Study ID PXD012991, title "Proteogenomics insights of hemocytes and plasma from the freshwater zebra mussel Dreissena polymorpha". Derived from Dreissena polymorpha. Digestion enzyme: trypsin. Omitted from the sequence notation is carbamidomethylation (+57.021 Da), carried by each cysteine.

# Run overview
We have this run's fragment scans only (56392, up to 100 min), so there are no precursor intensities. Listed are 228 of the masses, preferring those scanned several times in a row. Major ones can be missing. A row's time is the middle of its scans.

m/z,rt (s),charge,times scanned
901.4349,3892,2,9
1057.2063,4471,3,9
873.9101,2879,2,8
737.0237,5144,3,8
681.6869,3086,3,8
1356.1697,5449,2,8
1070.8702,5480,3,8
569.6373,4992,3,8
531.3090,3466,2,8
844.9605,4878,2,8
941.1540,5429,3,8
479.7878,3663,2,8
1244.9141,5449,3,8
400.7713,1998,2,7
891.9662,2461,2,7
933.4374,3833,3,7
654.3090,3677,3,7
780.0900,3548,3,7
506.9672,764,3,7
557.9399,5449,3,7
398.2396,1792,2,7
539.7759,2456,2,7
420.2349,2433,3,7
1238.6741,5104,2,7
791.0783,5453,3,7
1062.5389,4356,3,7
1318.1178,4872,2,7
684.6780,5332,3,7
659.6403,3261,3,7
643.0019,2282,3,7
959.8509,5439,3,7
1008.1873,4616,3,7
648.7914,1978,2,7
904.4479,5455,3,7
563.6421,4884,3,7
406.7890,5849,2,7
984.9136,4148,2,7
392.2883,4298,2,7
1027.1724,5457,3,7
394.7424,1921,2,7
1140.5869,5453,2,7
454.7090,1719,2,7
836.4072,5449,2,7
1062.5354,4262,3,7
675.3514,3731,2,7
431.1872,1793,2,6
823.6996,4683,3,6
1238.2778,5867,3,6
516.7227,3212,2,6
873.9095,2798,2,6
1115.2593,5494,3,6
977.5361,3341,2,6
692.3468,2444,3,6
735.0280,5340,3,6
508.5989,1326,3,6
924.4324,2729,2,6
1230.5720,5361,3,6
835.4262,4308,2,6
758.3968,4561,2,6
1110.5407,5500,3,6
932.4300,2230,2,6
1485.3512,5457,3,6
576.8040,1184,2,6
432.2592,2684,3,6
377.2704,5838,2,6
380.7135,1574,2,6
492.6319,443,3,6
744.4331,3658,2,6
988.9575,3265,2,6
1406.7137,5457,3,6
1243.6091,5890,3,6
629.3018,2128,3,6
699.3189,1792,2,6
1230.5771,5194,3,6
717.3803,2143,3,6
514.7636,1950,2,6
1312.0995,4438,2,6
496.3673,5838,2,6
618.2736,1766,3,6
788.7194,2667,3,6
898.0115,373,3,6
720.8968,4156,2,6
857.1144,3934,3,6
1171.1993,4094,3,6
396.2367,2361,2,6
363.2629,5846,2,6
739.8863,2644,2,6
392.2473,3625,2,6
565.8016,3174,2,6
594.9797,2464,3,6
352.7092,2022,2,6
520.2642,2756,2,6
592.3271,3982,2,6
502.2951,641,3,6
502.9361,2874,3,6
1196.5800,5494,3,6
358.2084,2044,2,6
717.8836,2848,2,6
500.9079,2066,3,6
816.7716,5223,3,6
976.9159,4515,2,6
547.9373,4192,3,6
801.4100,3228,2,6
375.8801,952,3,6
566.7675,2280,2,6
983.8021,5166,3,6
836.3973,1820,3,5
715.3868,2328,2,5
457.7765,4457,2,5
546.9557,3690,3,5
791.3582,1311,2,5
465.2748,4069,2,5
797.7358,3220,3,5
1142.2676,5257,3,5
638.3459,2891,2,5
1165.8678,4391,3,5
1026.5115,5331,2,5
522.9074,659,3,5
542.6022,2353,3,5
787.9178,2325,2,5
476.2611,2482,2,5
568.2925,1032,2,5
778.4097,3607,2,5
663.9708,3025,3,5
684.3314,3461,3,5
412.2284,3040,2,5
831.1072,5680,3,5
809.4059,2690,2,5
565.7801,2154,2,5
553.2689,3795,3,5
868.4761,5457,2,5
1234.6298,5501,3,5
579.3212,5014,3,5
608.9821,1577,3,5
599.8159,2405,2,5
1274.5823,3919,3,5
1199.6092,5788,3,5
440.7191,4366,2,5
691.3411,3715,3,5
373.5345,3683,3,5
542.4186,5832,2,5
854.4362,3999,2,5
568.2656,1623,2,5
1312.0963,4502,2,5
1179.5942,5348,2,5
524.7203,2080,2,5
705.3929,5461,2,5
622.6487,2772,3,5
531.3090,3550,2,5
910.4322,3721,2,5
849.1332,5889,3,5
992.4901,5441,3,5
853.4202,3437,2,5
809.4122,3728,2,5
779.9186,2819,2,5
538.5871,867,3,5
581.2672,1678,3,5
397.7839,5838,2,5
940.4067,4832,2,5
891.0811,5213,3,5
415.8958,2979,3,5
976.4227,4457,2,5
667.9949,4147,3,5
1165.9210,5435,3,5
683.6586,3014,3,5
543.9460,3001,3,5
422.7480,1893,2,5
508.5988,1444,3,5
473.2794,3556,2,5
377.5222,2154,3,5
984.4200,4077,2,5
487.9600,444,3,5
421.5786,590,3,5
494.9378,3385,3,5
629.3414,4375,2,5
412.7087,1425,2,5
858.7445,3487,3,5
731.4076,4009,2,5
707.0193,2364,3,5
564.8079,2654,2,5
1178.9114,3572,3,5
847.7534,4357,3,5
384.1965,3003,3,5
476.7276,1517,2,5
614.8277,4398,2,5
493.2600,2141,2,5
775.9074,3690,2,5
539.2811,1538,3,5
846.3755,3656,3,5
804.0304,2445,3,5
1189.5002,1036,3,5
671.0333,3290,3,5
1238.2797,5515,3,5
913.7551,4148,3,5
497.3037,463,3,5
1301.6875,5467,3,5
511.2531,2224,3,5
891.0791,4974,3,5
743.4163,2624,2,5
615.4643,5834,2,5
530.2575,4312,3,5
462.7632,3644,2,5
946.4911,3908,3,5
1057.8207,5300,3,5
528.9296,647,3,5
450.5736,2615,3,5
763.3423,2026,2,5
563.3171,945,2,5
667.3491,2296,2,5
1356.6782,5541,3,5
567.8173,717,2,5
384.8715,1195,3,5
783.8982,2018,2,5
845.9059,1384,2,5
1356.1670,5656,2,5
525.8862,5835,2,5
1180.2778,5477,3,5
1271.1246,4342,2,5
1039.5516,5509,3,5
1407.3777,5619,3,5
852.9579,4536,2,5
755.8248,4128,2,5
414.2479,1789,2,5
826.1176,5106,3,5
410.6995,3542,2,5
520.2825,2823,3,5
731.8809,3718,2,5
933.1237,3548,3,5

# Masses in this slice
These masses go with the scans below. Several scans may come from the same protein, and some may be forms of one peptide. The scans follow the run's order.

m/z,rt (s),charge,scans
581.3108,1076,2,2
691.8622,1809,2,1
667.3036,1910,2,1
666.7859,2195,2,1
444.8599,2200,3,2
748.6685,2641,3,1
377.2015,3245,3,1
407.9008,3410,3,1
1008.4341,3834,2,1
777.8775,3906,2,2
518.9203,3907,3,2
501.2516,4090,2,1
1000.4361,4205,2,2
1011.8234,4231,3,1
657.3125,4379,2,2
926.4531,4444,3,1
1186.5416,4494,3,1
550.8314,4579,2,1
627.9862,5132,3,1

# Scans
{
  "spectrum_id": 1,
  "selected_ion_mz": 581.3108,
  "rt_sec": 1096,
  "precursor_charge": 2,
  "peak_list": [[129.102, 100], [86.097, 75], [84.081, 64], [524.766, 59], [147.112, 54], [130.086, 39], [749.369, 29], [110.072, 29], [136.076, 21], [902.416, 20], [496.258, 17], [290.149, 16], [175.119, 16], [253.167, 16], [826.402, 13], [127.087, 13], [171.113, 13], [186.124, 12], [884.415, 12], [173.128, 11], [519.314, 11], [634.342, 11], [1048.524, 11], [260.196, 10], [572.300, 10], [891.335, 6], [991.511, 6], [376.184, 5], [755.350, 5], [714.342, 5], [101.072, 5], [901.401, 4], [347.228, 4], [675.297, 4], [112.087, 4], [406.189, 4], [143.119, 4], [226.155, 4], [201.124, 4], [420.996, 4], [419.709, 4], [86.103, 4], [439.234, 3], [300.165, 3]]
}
Hits:
1) LGGGKDDATSIK (near certain)
Assignments: y1-H2O = 129.102; Imm-L/I = 86.097; Imm-K-NH3 = 84.081; y11^2 = 524.766; y1 = 147.112; y1-NH3 = 130.086; y7 = 749.369; b10 = 902.416; y10^2 = 496.258; b2 = 171.113; internal-GK = 186.124; b10-H2O = 884.415; internal-SI-CO = 173.128; y5 = 519.314; y6 = 634.342; y11 = 1048.524; y2 = 260.196; p-H2O^2 = 572.300; y10 = 991.511; b8 = 714.342; y3 = 347.228; a2 = 143.119; internal-SI = 201.124; y8^2 = 439.234; internal-GGGK = 300.165

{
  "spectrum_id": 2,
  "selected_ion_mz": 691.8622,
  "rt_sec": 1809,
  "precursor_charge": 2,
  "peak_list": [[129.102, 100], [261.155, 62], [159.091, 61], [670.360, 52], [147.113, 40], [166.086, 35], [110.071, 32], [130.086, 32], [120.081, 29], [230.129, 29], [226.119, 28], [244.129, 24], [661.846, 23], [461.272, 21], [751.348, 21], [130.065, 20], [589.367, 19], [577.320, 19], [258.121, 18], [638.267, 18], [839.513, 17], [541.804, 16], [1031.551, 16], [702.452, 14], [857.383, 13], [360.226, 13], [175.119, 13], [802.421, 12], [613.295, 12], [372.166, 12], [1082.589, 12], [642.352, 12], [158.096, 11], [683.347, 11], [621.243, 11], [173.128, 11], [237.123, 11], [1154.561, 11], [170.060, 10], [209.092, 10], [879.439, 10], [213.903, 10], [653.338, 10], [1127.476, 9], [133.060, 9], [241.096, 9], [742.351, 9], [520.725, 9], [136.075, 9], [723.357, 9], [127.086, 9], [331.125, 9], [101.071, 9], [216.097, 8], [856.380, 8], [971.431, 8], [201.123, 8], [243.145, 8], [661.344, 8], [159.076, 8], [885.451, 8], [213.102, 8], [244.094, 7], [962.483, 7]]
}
Hits: no reliable match

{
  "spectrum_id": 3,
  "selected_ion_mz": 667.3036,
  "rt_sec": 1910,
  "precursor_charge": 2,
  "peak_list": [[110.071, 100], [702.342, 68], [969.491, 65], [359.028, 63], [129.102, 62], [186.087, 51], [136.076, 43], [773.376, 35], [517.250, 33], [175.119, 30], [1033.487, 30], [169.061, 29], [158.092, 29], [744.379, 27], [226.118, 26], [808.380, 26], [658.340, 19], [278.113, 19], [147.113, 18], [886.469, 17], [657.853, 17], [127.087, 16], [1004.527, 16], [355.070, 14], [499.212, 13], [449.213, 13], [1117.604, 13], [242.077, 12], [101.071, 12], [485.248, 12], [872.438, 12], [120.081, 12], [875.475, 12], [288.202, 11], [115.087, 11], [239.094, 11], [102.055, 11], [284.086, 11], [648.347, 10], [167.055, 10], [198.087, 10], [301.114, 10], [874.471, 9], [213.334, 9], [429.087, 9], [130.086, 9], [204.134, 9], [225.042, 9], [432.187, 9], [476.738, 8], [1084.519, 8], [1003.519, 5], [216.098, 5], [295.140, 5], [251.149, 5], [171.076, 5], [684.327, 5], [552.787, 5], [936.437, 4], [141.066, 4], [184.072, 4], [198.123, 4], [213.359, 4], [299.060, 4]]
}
Hits:
1) NADPQCNVM(+15.99)LR (near certain)
Assignments: y8-CH4SO = 969.491; b2 = 186.087; y8^2 = 517.250; y1 = 175.119; y8 = 1033.487; b2-NH3 = 169.061; a2 = 158.092; y6-CH4SO = 744.379; y6 = 808.380; Imm-Q = 101.071; y8-CH4SO^2 = 485.248; y7-CH4SO = 872.438; y2 = 288.202; b3-NH3 = 284.086; y5 = 648.347; b3 = 301.114; y9-CH4SO = 1084.519; y7 = 936.437

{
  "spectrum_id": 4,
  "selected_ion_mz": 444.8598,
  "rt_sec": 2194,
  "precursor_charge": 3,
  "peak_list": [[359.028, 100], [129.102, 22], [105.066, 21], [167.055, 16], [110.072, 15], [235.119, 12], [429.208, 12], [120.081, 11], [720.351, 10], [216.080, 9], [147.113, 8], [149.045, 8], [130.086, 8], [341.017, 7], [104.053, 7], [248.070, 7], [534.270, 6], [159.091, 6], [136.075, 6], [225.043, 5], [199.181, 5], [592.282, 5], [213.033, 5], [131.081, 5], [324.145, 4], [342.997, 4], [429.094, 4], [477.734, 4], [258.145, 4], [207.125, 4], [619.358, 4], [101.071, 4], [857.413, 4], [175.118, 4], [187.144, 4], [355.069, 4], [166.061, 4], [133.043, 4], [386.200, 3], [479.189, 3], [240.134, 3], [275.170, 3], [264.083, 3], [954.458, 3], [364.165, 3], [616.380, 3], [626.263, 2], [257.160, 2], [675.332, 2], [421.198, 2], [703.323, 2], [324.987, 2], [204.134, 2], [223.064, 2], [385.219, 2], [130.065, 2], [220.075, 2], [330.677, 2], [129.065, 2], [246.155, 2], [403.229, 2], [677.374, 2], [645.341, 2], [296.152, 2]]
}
Hits:
1) SCMPHWMQQK (near certain)
Assignments: y1-H2O = 129.102; Imm-H = 110.072; y6^2 = 429.208; y5 = 720.351; y1 = 147.113; y1-NH3 = 130.086; Imm-M = 104.053; b2 = 248.070; y4 = 534.270; Imm-W = 159.091; y7^2 = 477.734; y2-NH3 = 258.145; Imm-Q = 101.071; y6 = 857.413; Imm-C(cam) = 133.043; y3-NH3 = 386.200; y2 = 275.170; y7 = 954.458; y2-H2O = 257.160; internal-PHW = 421.198; y5-NH3 = 703.323; y3-H2O = 385.219; a2 = 220.075; y3 = 403.229

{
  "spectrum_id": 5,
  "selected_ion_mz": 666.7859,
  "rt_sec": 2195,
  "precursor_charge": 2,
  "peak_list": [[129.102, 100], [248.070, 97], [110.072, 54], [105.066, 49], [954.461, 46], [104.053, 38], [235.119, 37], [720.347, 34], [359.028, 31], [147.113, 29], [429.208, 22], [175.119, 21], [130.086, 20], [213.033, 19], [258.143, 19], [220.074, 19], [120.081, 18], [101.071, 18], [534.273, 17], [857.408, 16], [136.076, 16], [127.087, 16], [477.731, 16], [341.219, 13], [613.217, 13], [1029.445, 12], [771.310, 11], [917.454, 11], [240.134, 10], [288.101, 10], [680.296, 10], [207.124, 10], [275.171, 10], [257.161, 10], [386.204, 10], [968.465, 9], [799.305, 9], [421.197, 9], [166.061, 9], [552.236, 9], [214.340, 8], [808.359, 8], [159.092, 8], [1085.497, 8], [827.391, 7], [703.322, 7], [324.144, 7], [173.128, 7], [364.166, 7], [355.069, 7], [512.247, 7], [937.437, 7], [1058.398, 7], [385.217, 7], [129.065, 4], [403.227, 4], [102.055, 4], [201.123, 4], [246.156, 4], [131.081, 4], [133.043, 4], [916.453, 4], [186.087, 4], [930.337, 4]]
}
The same neutral mass as scan 4, in a different charge state and at about the same time. Shared peaks include that scan's y2, y3, y4, y5, y6, y6^2, y7 and y7^2.
Hits:
1) SCMPHWMQQK (near certain)
Assignments: y1-H2O = 129.102; b2 = 248.070; Imm-H = 110.072; y7 = 954.461; Imm-M = 104.053; internal-PH = 235.119; y5 = 720.347; y1 = 147.113; y6^2 = 429.208; y1-NH3 = 130.086; y2-NH3 = 258.143; a2 = 220.074; Imm-Q = 101.071; y4 = 534.273; y6 = 857.408; y7^2 = 477.731; b5 = 613.217; a6 = 771.310; internal-PHWMQ = 680.296; internal-PH-CO = 207.124; y2 = 275.171; y2-H2O = 257.161; y3-NH3 = 386.204; b6 = 799.305; internal-PHW = 421.197; internal-MPHW = 552.236; internal-PHWMQQ = 808.359; Imm-W = 159.092; y8 = 1085.497; y5-NH3 = 703.322; internal-HW = 324.144; y7-NH3 = 937.437; b8 = 1058.398; y3-H2O = 385.217; y3 = 403.227; Imm-C(cam) = 133.043; b7 = 930.337

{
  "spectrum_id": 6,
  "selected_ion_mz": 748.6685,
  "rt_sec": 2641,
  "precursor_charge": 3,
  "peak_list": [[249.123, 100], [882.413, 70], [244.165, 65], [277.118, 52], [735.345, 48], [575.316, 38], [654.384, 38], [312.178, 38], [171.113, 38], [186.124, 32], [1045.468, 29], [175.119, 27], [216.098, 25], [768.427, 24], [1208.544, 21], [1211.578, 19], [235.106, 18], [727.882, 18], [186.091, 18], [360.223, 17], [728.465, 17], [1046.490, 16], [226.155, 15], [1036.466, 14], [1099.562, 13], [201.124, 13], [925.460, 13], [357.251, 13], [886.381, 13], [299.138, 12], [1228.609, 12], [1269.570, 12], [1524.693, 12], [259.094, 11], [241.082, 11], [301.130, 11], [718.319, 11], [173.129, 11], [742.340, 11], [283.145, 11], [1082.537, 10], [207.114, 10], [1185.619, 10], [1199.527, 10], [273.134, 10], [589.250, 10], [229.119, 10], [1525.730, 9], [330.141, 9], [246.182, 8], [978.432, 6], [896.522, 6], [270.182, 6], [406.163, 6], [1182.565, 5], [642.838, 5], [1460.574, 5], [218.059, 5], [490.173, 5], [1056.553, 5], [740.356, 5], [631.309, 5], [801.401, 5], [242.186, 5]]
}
Hits:
1) FEEEGKSTQYYFCSQNVK (near certain)
Assignments: a2 = 249.123; y7 = 882.413; b2 = 277.118; y6 = 735.345; y5 = 575.316; y8 = 1045.468; y9 = 1208.544; y3 = 360.223; b9 = 1036.466; y12 = 1524.693; y6-NH3 = 718.319; b10 = 1199.527; internal-SQN = 330.141; y2 = 246.182; b3 = 406.163; internal-CSQN = 490.173

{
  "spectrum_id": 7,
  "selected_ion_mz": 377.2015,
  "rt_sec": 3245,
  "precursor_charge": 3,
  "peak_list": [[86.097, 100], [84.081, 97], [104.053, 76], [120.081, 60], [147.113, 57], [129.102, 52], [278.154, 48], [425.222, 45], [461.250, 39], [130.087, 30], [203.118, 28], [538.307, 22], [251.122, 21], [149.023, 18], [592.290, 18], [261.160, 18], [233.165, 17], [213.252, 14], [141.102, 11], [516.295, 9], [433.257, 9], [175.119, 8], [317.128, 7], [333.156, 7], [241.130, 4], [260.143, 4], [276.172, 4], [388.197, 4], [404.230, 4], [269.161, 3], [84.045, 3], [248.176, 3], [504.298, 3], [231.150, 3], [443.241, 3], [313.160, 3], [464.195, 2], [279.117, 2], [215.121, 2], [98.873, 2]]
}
Hits:
1) KFAGGMLFMK (near certain)
Assignments: Imm-L/I = 86.097; Imm-K-NH3 = 84.081; Imm-M = 104.053; Imm-F = 120.081; y1 = 147.113; y1-H2O = 129.102; y2 = 278.154; y3 = 425.222; b5 = 461.250; y1-NH3 = 130.087; y4 = 538.307; internal-FM-CO = 251.122; b6 = 592.290; internal-LF = 261.160; internal-LF-CO = 233.165; a5 = 433.257; internal-AGGM = 317.128; internal-FAGG = 333.156; y2-H2O = 260.143; b2 = 276.172; b4 = 404.230; a2 = 248.176; b5-H2O = 443.241; internal-FM = 279.117

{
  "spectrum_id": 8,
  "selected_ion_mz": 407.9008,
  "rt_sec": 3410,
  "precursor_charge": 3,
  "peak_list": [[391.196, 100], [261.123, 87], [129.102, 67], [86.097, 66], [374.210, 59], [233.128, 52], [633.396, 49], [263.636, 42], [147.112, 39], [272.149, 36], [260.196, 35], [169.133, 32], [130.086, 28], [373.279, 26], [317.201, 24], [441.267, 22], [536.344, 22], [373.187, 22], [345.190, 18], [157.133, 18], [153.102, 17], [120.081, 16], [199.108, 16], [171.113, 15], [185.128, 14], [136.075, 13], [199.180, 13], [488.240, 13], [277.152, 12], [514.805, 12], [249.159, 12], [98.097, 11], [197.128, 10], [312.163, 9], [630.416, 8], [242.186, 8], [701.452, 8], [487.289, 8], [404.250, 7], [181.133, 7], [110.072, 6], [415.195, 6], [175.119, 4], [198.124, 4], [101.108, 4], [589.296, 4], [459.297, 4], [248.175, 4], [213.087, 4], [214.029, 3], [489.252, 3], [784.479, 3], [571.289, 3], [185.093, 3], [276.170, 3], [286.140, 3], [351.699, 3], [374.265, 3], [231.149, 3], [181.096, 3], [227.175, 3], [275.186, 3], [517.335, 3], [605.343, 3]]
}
Hits:
1) KFDPTPYLLK (near certain)
Assignments: b3 = 391.196; y1-H2O = 129.102; Imm-L/I = 86.097; y5 = 633.396; y1 = 147.112; y2 = 260.196; y1-NH3 = 130.086; y3 = 373.279; y5^2 = 317.201; y4 = 536.344; b3-H2O = 373.187; Imm-F = 120.081; Imm-Y = 136.075; y2-H2O = 242.186; internal-PYLL = 487.289; a1 = 101.108; b5 = 589.296; a2 = 248.175; b5-H2O = 571.289; b2 = 276.170

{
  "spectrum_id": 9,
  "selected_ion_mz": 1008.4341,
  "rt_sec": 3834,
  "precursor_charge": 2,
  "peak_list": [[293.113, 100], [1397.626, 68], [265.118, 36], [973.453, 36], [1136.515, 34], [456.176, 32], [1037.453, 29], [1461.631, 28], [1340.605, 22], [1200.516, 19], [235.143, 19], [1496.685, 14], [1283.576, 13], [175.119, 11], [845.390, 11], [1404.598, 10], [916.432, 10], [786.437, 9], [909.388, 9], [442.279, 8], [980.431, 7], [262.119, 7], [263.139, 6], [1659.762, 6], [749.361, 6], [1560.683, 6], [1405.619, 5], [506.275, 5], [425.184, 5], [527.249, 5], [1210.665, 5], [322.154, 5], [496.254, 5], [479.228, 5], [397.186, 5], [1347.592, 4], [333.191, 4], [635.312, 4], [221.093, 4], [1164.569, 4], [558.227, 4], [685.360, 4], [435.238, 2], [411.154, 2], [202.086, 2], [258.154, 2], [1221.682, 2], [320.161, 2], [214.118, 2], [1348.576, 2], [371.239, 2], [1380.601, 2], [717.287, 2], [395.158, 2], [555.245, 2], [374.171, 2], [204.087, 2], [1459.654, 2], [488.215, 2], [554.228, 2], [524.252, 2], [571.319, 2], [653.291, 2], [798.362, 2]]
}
Hits:
1) YEYVGGFYGACNEALM(+15.99)R (near certain)
Assignments: b2 = 293.113; y13-CH4SO = 1397.626; a2 = 265.118; y9-CH4SO = 973.453; y10-CH4SO = 1136.515; b3 = 456.176; y9 = 1037.453; y13 = 1461.631; y12-CH4SO = 1340.605; y10 = 1200.516; internal-YV-CO = 235.143; y14-CH4SO = 1496.685; y11-CH4SO = 1283.576; y1 = 175.119; y7-CH4SO = 845.390; y12 = 1404.598; y8-CH4SO = 916.432; y7 = 909.388; y4-CH4SO = 442.279; y8 = 980.431; internal-GGF = 262.119; internal-YV = 263.139; y15-CH4SO = 1659.762; y6 = 749.361; y14 = 1560.683; y4 = 506.275; internal-GGFY = 425.184; a4 = 527.249; y2 = 322.154; y11 = 1347.592; y5 = 635.312; internal-YG = 221.093; y6-CH4SO = 685.360; y3 = 435.238; y2-CH4SO = 258.154; internal-YVG = 320.161; internal-VGG = 214.118; y3-CH4SO = 371.239; b4 = 555.245; y5-CH4SO = 571.319

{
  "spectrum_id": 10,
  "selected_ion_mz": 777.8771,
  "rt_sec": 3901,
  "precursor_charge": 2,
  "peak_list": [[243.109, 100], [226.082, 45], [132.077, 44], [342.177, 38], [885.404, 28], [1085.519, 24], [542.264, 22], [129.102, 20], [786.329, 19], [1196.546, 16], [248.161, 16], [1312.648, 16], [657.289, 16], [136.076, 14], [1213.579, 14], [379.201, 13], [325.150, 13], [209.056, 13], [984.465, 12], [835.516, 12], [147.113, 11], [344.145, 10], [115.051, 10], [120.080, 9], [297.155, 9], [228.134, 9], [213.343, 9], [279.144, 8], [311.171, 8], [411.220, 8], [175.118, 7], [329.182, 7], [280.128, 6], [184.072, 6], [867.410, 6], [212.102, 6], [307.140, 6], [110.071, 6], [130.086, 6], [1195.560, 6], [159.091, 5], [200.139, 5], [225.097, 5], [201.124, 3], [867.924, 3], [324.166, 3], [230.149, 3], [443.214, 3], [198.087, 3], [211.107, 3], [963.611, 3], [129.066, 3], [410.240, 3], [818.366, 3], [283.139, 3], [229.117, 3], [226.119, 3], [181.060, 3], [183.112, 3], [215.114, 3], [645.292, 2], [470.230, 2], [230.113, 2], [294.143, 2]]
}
Hits:
1) NQVQTVVEDYMTK (near certain)
Assignments: b2 = 243.109; b2-NH3 = 226.082; b3 = 342.177; y7 = 885.404; y9 = 1085.519; y4 = 542.264; y1-H2O = 129.102; y6 = 786.329; y10-NH3 = 1196.546; y2 = 248.161; y11 = 1312.648; y5 = 657.289; Imm-Y = 136.076; y10 = 1213.579; y3 = 379.201; b3-NH3 = 325.150; y8 = 984.465; y1 = 147.113; internal-VED = 344.145; internal-QV = 228.134; internal-VQT-H2O = 311.171; internal-VQT = 329.182; internal-QT-H2O = 212.102; y1-NH3 = 130.086; y10-H2O = 1195.560; internal-QV-CO = 200.139; b2-H2O = 225.097; internal-TV = 201.124; b3-H2O = 324.166; y2-H2O = 230.149; internal-VVED = 443.214; internal-VE-H2O = 211.107; internal-VE = 229.117; internal-TV-H2O = 183.112; a2 = 215.114; b4 = 470.230; internal-QT = 230.113

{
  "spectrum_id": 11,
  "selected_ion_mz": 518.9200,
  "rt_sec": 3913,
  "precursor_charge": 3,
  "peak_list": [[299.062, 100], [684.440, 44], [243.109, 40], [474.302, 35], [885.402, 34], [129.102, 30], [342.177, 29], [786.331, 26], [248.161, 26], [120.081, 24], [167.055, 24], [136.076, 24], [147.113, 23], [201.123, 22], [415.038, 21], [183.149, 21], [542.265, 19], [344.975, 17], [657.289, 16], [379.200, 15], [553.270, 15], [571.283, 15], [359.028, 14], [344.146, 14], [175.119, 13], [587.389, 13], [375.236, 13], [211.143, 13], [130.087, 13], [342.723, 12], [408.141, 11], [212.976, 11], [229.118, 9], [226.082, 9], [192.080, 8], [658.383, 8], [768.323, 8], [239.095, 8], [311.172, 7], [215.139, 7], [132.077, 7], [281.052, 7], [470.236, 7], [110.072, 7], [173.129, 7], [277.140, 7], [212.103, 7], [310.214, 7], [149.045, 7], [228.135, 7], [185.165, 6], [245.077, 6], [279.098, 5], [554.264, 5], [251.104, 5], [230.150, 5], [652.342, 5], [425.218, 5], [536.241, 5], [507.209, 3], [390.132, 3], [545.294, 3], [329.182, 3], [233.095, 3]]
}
Same neutral mass as scan 10, in a different charge state and at about the same time. Recurring here: that scan's b4, y1, y2, y3, y4, y5, y6 and y7.
Hits:
1) NQVQTVVEDYMTK (near certain)
Assignments: b2 = 243.109; y7 = 885.402; y1-H2O = 129.102; b3 = 342.177; y6 = 786.331; y2 = 248.161; Imm-Y = 136.076; y1 = 147.113; y4 = 542.265; y5 = 657.289; y3 = 379.200; b5-H2O = 553.270; b5 = 571.283; internal-VED = 344.146; y1-NH3 = 130.087; internal-EDY = 408.141; b2-NH3 = 226.082; y6-H2O = 768.323; internal-VQT-H2O = 311.172; b4 = 470.236; y2-H2O = 230.150; b6-H2O = 652.342; internal-VEDY = 507.209; internal-EDY-H2O = 390.132; internal-VQT = 329.182
Probably mixed in: SSKELLLTPIVISR, charge 3, m/z 519.32; its peaks: y1 = 175.119; y3 = 375.236; y4 = 474.302; b5 = 545.294; y5 = 587.389; y6 = 684.440

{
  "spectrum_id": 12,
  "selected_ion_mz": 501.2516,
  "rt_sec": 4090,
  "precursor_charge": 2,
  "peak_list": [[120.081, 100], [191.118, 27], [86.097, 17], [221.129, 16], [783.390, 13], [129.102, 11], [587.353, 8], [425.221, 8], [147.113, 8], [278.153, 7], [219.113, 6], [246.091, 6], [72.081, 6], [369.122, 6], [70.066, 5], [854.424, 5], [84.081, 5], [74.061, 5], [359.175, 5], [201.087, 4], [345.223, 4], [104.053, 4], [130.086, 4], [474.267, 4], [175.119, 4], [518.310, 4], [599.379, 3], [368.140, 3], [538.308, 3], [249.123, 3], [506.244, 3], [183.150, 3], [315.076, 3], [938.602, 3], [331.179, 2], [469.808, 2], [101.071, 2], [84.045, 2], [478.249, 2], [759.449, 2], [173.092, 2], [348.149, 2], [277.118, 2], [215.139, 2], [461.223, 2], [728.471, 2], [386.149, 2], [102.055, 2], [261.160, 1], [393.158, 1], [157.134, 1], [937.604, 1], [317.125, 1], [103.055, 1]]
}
Relative to scan 7, the neutral mass is about 128.09 Da lighter. Recurring here: scan 7's y1, y2, y3 and y4.
Hits:
1) FAGGMLFMK (near certain)
Assignments: Imm-F = 120.081; a2 = 191.118; Imm-L/I = 86.097; y7 = 783.390; y1-H2O = 129.102; y3 = 425.221; y1 = 147.113; y2 = 278.153; b2 = 219.113; internal-GGM = 246.091; y8 = 854.424; Imm-K-NH3 = 84.081; internal-GGML = 359.175; Imm-M = 104.053; y1-NH3 = 130.086; y4 = 538.308; internal-LF = 261.160

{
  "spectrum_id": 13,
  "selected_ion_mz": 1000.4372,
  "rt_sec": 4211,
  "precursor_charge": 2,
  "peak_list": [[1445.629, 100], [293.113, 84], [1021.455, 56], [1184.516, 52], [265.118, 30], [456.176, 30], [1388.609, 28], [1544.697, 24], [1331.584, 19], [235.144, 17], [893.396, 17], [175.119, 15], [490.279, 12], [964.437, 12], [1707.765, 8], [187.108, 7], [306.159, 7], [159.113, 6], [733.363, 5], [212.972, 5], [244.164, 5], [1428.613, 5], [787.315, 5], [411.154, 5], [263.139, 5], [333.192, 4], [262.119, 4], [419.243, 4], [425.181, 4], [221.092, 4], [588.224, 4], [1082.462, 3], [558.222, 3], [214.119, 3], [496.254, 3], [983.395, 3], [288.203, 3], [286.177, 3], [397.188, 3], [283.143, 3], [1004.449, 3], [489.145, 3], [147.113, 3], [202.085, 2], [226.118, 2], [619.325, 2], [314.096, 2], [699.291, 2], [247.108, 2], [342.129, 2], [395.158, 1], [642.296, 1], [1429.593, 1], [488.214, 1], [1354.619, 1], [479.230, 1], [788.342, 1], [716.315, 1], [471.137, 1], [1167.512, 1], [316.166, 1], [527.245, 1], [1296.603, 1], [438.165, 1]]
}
Against scan 9, the neutral mass is about 15.99 Da lighter. Recurring here: that scan's b2, b3 and y1. Shifted by that mass: scan 9's y2 to 306.159, y3 to 419.243, y4 to 490.279, y5 to 619.325, y6 to 733.363.
Hits:
1) YEYVGGFYGACNEALMR (near certain)
Assignments: y13 = 1445.629; b2 = 293.113; y9 = 1021.455; y10 = 1184.516; a2 = 265.118; b3 = 456.176; y12 = 1388.609; y14 = 1544.697; y11 = 1331.584; internal-YV-CO = 235.144; y7 = 893.396; y1 = 175.119; y4 = 490.279; y8 = 964.437; y15 = 1707.765; y2 = 306.159; y6 = 733.363; y13-NH3 = 1428.613; internal-YV = 263.139; internal-GGF = 262.119; y3 = 419.243; internal-GGFY = 425.181; internal-YG = 221.092; internal-VGG = 214.119; y5 = 619.325; internal-ALM = 316.166; b3-H2O = 438.165

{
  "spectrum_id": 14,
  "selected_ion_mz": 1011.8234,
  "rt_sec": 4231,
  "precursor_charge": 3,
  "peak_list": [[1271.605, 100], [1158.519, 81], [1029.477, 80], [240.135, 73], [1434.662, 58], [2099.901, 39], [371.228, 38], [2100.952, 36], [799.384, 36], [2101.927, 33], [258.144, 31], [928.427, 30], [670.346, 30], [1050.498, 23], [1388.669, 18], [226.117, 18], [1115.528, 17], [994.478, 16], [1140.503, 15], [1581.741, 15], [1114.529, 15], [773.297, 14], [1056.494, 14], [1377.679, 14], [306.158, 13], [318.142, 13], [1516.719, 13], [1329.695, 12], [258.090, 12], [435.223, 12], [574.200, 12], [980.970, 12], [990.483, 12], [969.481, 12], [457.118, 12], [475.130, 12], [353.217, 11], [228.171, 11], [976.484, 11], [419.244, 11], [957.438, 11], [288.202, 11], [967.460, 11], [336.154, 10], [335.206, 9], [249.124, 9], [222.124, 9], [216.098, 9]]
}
Hits:
1) EKLSTFVKPCFNFYLETEENHLMR selected as M+1 (very likely)
2) EKLSTFVKPCFN(+0.98)FYLETEENHLMR (long shot)
Deamidation and a 13C precursor both add about 1 Da.
Assignments under the best match: y10 = 1271.605; y9 = 1158.519; y8 = 1029.477; b2-H2O = 240.135; y11 = 1434.662; y16 = 2099.901; b3 = 371.228; y6 = 799.384; b2 = 258.144; y7 = 928.427; y5 = 670.346; y9-H2O = 1140.503; y12 = 1581.741; y17^2 = 1114.529; y2 = 306.158; internal-STF-H2O = 318.142; internal-PC = 258.090; internal-STFV = 435.223; b3-H2O = 353.217; internal-VK = 228.171; y3 = 419.244; internal-STF = 336.154; internal-TF = 249.124

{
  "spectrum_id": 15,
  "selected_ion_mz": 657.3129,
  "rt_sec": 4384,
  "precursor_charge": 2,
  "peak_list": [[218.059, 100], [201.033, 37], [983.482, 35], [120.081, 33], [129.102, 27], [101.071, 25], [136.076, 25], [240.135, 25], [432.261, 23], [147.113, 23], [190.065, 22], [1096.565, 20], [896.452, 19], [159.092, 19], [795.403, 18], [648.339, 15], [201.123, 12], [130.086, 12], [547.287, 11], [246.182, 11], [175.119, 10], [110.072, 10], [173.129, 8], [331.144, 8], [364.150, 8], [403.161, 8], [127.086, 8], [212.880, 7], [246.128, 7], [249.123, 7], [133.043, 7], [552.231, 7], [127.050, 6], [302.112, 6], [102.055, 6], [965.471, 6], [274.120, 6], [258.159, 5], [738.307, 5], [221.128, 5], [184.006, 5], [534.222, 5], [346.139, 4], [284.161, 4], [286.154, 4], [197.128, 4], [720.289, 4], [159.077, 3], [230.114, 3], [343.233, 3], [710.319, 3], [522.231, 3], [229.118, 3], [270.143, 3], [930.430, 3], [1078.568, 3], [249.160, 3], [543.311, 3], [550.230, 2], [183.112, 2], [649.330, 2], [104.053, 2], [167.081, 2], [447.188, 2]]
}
Hits:
1) GCLSTFTDWVK (near certain)
Assignments: b2 = 218.059; y8 = 983.482; Imm-F = 120.081; y1-H2O = 129.102; y3 = 432.261; y1 = 147.113; a2 = 190.065; y9 = 1096.565; y7 = 896.452; Imm-W = 159.092; y6 = 795.403; y5 = 648.339; internal-LS = 201.123; y1-NH3 = 130.086; y4 = 547.287; y2 = 246.182; internal-LS-CO = 173.129; b3 = 331.144; internal-FTD = 364.150; internal-TDW = 403.161; internal-CL-CO = 246.128; internal-TF = 249.123; Imm-C(cam) = 133.043; internal-DW = 302.112; y8-H2O = 965.471; internal-CL = 274.120; internal-WV-CO = 258.159; internal-TF-CO = 221.128; internal-FTD-H2O = 346.139; internal-WV = 286.154; internal-FTDW = 550.230; internal-LS-H2O = 183.112

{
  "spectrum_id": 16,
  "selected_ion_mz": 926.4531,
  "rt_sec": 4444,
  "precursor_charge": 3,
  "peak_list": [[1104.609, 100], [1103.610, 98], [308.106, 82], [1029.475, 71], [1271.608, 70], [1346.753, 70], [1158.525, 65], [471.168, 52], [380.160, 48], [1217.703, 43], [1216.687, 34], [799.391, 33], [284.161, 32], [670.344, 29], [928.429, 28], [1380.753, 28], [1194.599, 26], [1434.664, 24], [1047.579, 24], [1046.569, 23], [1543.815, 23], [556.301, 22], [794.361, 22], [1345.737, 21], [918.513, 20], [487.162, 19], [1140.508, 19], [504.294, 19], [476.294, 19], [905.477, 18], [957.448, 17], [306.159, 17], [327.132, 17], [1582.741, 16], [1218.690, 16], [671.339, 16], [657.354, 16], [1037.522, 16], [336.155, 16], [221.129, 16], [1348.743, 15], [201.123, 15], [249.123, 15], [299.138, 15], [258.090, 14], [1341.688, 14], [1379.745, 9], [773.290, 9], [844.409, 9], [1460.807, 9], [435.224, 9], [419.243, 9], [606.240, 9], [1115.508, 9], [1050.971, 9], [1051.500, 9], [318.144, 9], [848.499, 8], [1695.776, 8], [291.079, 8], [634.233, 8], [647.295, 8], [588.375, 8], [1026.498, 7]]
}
Hits:
1) LSTFVKPCFNFYLETEENHLMR selected as M+2 (near certain)
Assignments: y8 = 1029.475; y10 = 1271.608; y9 = 1158.525; y6 = 799.391; b3-H2O = 284.161; y5 = 670.344; y7 = 928.429; b10 = 1194.599; y11 = 1434.664; y4 = 556.301; y9-H2O = 1140.508; y2 = 306.159; b11^2 = 671.339; internal-STF = 336.155; b2 = 201.123; internal-STFV = 435.224; y3 = 419.243; internal-STF-H2O = 318.144; y13 = 1695.776

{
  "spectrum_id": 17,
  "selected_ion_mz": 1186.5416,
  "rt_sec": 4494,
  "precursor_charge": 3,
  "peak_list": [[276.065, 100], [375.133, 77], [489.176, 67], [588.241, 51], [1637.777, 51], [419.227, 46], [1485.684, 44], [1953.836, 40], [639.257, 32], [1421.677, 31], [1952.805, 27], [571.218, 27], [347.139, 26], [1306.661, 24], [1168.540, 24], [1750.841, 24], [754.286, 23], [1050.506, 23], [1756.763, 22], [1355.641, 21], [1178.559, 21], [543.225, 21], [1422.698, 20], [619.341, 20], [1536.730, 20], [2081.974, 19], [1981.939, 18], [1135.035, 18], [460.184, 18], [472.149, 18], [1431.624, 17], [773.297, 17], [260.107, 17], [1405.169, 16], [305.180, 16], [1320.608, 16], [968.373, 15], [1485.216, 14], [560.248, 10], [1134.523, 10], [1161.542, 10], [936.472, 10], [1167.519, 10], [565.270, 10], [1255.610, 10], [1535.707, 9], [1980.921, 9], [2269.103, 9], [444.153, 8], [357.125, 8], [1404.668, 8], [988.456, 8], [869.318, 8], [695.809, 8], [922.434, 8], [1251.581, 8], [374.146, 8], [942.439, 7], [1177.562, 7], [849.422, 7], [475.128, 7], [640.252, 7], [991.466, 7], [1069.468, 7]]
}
Hits:
1) CDVNVCVAEIEWTTEITDDKQNSTETVNASK selected as M+1 (near certain)
Assignments: b2 = 276.065; b3 = 375.133; b4 = 489.176; b5 = 588.241; y15 = 1637.777; y4 = 419.227; y13 = 1421.677; b5-NH3 = 571.218; a3 = 347.139; y12 = 1306.661; y16 = 1750.841; y10 = 1050.506; y24^2 = 1355.641; y11 = 1178.559; y6 = 619.341; y14 = 1536.730; y19 = 2081.974; y18 13C = 1981.939; internal-CVAE = 460.184; b4-NH3 = 472.149; internal-VC = 260.107; y25^2 = 1405.169; y3 = 305.180; y26^2 = 1485.216; a5 = 560.248; y20^2 = 1134.523; y11-NH3 = 1161.542; y9 = 936.472; y22^2 = 1255.610; y18 = 1980.921; b3-H2O = 357.125; y13-NH3 = 1404.668; internal-NVC = 374.146; y8 = 849.422

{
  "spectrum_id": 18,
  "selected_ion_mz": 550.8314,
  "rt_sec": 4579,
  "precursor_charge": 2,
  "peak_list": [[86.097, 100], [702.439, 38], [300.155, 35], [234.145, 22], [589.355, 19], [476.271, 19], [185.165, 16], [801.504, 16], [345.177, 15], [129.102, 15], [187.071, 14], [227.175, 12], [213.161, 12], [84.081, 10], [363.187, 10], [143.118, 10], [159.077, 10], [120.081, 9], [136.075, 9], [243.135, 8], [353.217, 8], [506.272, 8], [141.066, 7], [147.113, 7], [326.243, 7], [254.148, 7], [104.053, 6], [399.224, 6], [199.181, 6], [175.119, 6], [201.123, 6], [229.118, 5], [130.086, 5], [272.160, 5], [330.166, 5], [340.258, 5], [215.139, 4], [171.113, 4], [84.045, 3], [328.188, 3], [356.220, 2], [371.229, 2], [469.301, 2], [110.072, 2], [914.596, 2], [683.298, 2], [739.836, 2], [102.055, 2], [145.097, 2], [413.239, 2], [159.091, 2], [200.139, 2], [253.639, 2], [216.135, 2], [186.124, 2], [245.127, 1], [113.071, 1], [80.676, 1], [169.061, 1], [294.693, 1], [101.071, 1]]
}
Hits:
1) ADLVLLLESK (near certain)
Assignments: Imm-L/I = 86.097; y6 = 702.439; b3 = 300.155; y2 = 234.145; y5 = 589.355; y4 = 476.271; internal-LV-CO = 185.165; y7 = 801.504; y3-H2O = 345.177; y1-H2O = 129.102; b2 = 187.071; internal-LL = 227.175; internal-LV = 213.161; Imm-K-NH3 = 84.081; y3 = 363.187; a2 = 159.077; internal-LE = 243.135; y1 = 147.113; internal-LVL = 326.243; b4 = 399.224; internal-LL-CO = 199.181; internal-DL-CO = 201.123; internal-DL = 229.118; y1-NH3 = 130.086; a3 = 272.160; internal-LES = 330.166; internal-LLL = 340.258; internal-LE-CO = 215.139; Imm-E-H2O = 84.045; internal-DLV = 328.188; internal-LLE = 356.220; a4 = 371.229; internal-LLLE = 469.301; y8 = 914.596; Imm-E = 102.055; y2-H2O = 216.135; b2-H2O = 169.061

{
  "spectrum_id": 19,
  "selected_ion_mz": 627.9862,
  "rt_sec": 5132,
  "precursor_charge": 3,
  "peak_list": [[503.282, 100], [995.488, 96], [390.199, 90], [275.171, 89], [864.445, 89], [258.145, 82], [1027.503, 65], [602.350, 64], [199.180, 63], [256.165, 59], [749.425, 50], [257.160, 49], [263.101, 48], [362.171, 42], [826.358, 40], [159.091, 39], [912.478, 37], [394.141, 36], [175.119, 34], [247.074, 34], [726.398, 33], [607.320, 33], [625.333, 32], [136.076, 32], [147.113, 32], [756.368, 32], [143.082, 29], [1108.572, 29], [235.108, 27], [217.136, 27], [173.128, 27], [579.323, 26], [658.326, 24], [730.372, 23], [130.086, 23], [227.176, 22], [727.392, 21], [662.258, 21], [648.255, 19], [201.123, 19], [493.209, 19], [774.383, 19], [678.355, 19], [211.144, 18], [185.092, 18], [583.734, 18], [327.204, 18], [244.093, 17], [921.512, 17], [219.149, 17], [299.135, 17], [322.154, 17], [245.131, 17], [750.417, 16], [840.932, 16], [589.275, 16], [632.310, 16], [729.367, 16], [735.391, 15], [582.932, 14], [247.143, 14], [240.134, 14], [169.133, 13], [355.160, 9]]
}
Hits:
1) AALAGGTTMIMDFVLDQK (near certain)
Assignments: y4 = 503.282; y8 = 995.488; y3 = 390.199; y2 = 275.171; y7 = 864.445; y2-NH3 = 258.145; y5 = 602.350; b3 = 256.165; y6 = 749.425; y2-H2O = 257.160; internal-DF = 263.101; internal-DFV = 362.171; internal-MDF = 394.141; internal-MD = 247.074; b8-H2O = 625.333; y1 = 147.113; b9-H2O = 756.368; b2 = 143.082; y9 = 1108.572; internal-DF-CO = 235.108; internal-MI-CO = 217.136; y1-NH3 = 130.086; internal-MDFV = 493.209; b9 = 774.383; b4 = 327.204; internal-DQ = 244.093; internal-FV-CO = 219.149; internal-MI = 245.131; internal-FV = 247.143
Probably mixed in: LLDWFFGTVR, charge 2, m/z 627.34; its peaks: y1 = 175.119; b2 = 227.176; y5 = 579.323; y6 = 726.398; y7 = 912.478; y8 = 1027.503

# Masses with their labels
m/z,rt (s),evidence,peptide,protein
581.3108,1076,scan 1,LGGGKDDATSIK,Ribosomal protein S6 kinase (A0A9D4N8U9)
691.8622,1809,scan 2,unassigned,-
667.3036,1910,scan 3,NADPQCNVM(+15.99)LR,SAM-dependent MTase RsmB/NOP-type domain-containing protein (A0A9D4IC68)
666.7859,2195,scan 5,SCMPHWMQQK,SAM-dependent MTase RsmB/NOP-type domain-containing protein (A0A9D4IC68)
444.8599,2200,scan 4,SCMPHWMQQK,SAM-dependent MTase RsmB/NOP-type domain-containing protein (A0A9D4IC68)
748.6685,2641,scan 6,FEEEGKSTQYYFCSQNVK,SAM-dependent MTase RsmB/NOP-type domain-containing protein (A0A9D4IC68)
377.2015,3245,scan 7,KFAGGMLFMK,SAM-dependent MTase RsmB/NOP-type domain-containing protein (A0A9D4IC68)
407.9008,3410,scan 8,KFDPTPYLLK,SAM-dependent MTase RsmB/NOP-type domain-containing protein (A0A9D4IC68)
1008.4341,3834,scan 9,YEYVGGFYGACNEALM(+15.99)R,Dipeptidyl peptidase 1 (A0A9D4JS42)
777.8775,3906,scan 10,NQVQTVVEDYMTK,Tetraspanin (A0A9D4GQW6)
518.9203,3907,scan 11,NQVQTVVEDYMTK,Tetraspanin (A0A9D4GQW6)
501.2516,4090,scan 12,FAGGMLFMK,SAM-dependent MTase RsmB/NOP-type domain-containing protein (A0A9D4IC68)
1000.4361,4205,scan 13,YEYVGGFYGACNEALMR,Dipeptidyl peptidase 1 (A0A9D4JS42)
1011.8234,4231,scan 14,EKLSTFVKPCFNFYLETEENHLMR selected as M+1,SAM-dependent MTase RsmB/NOP-type domain-containing protein (A0A9D4IC68)
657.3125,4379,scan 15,GCLSTFTDWVK,Tetraspanin (A0A9D4GQW6)
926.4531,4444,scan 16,LSTFVKPCFNFYLETEENHLMR selected as M+2,SAM-dependent MTase RsmB/NOP-type domain-containing protein (A0A9D4IC68)
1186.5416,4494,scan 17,CDVNVCVAEIEWTTEITDDKQNSTETVNASK selected as M+1,SAM-dependent MTase RsmB/NOP-type domain-containing protein (A0A9D4IC68)
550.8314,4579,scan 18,ADLVLLLESK,SAM-dependent MTase RsmB/NOP-type domain-containing protein (A0A9D4IC68)
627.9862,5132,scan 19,AALAGGTTMIMDFVLDQK,dihydropyrimidinase (A0A9D4MVN4)

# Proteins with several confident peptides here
- Scans 3, 4, 5, 6, 7, 8, 12, 14, 16, 17 and 18: 10 peptides of SAM-dependent MTase RsmB/NOP-type domain-containing protein (DPMN_169396, A0A9D4IC68). These scans cover residues 463-493, 504-513, 542-569, 584-593, 624-633, 668-678 and 680-703 of its 721 residues.
- Scans 10, 11 and 15: 2 peptides of Tetraspanin (DPMN_123724, A0A9D4GQW6). These scans cover residues 108-120 and 178-188 of its 226 residues.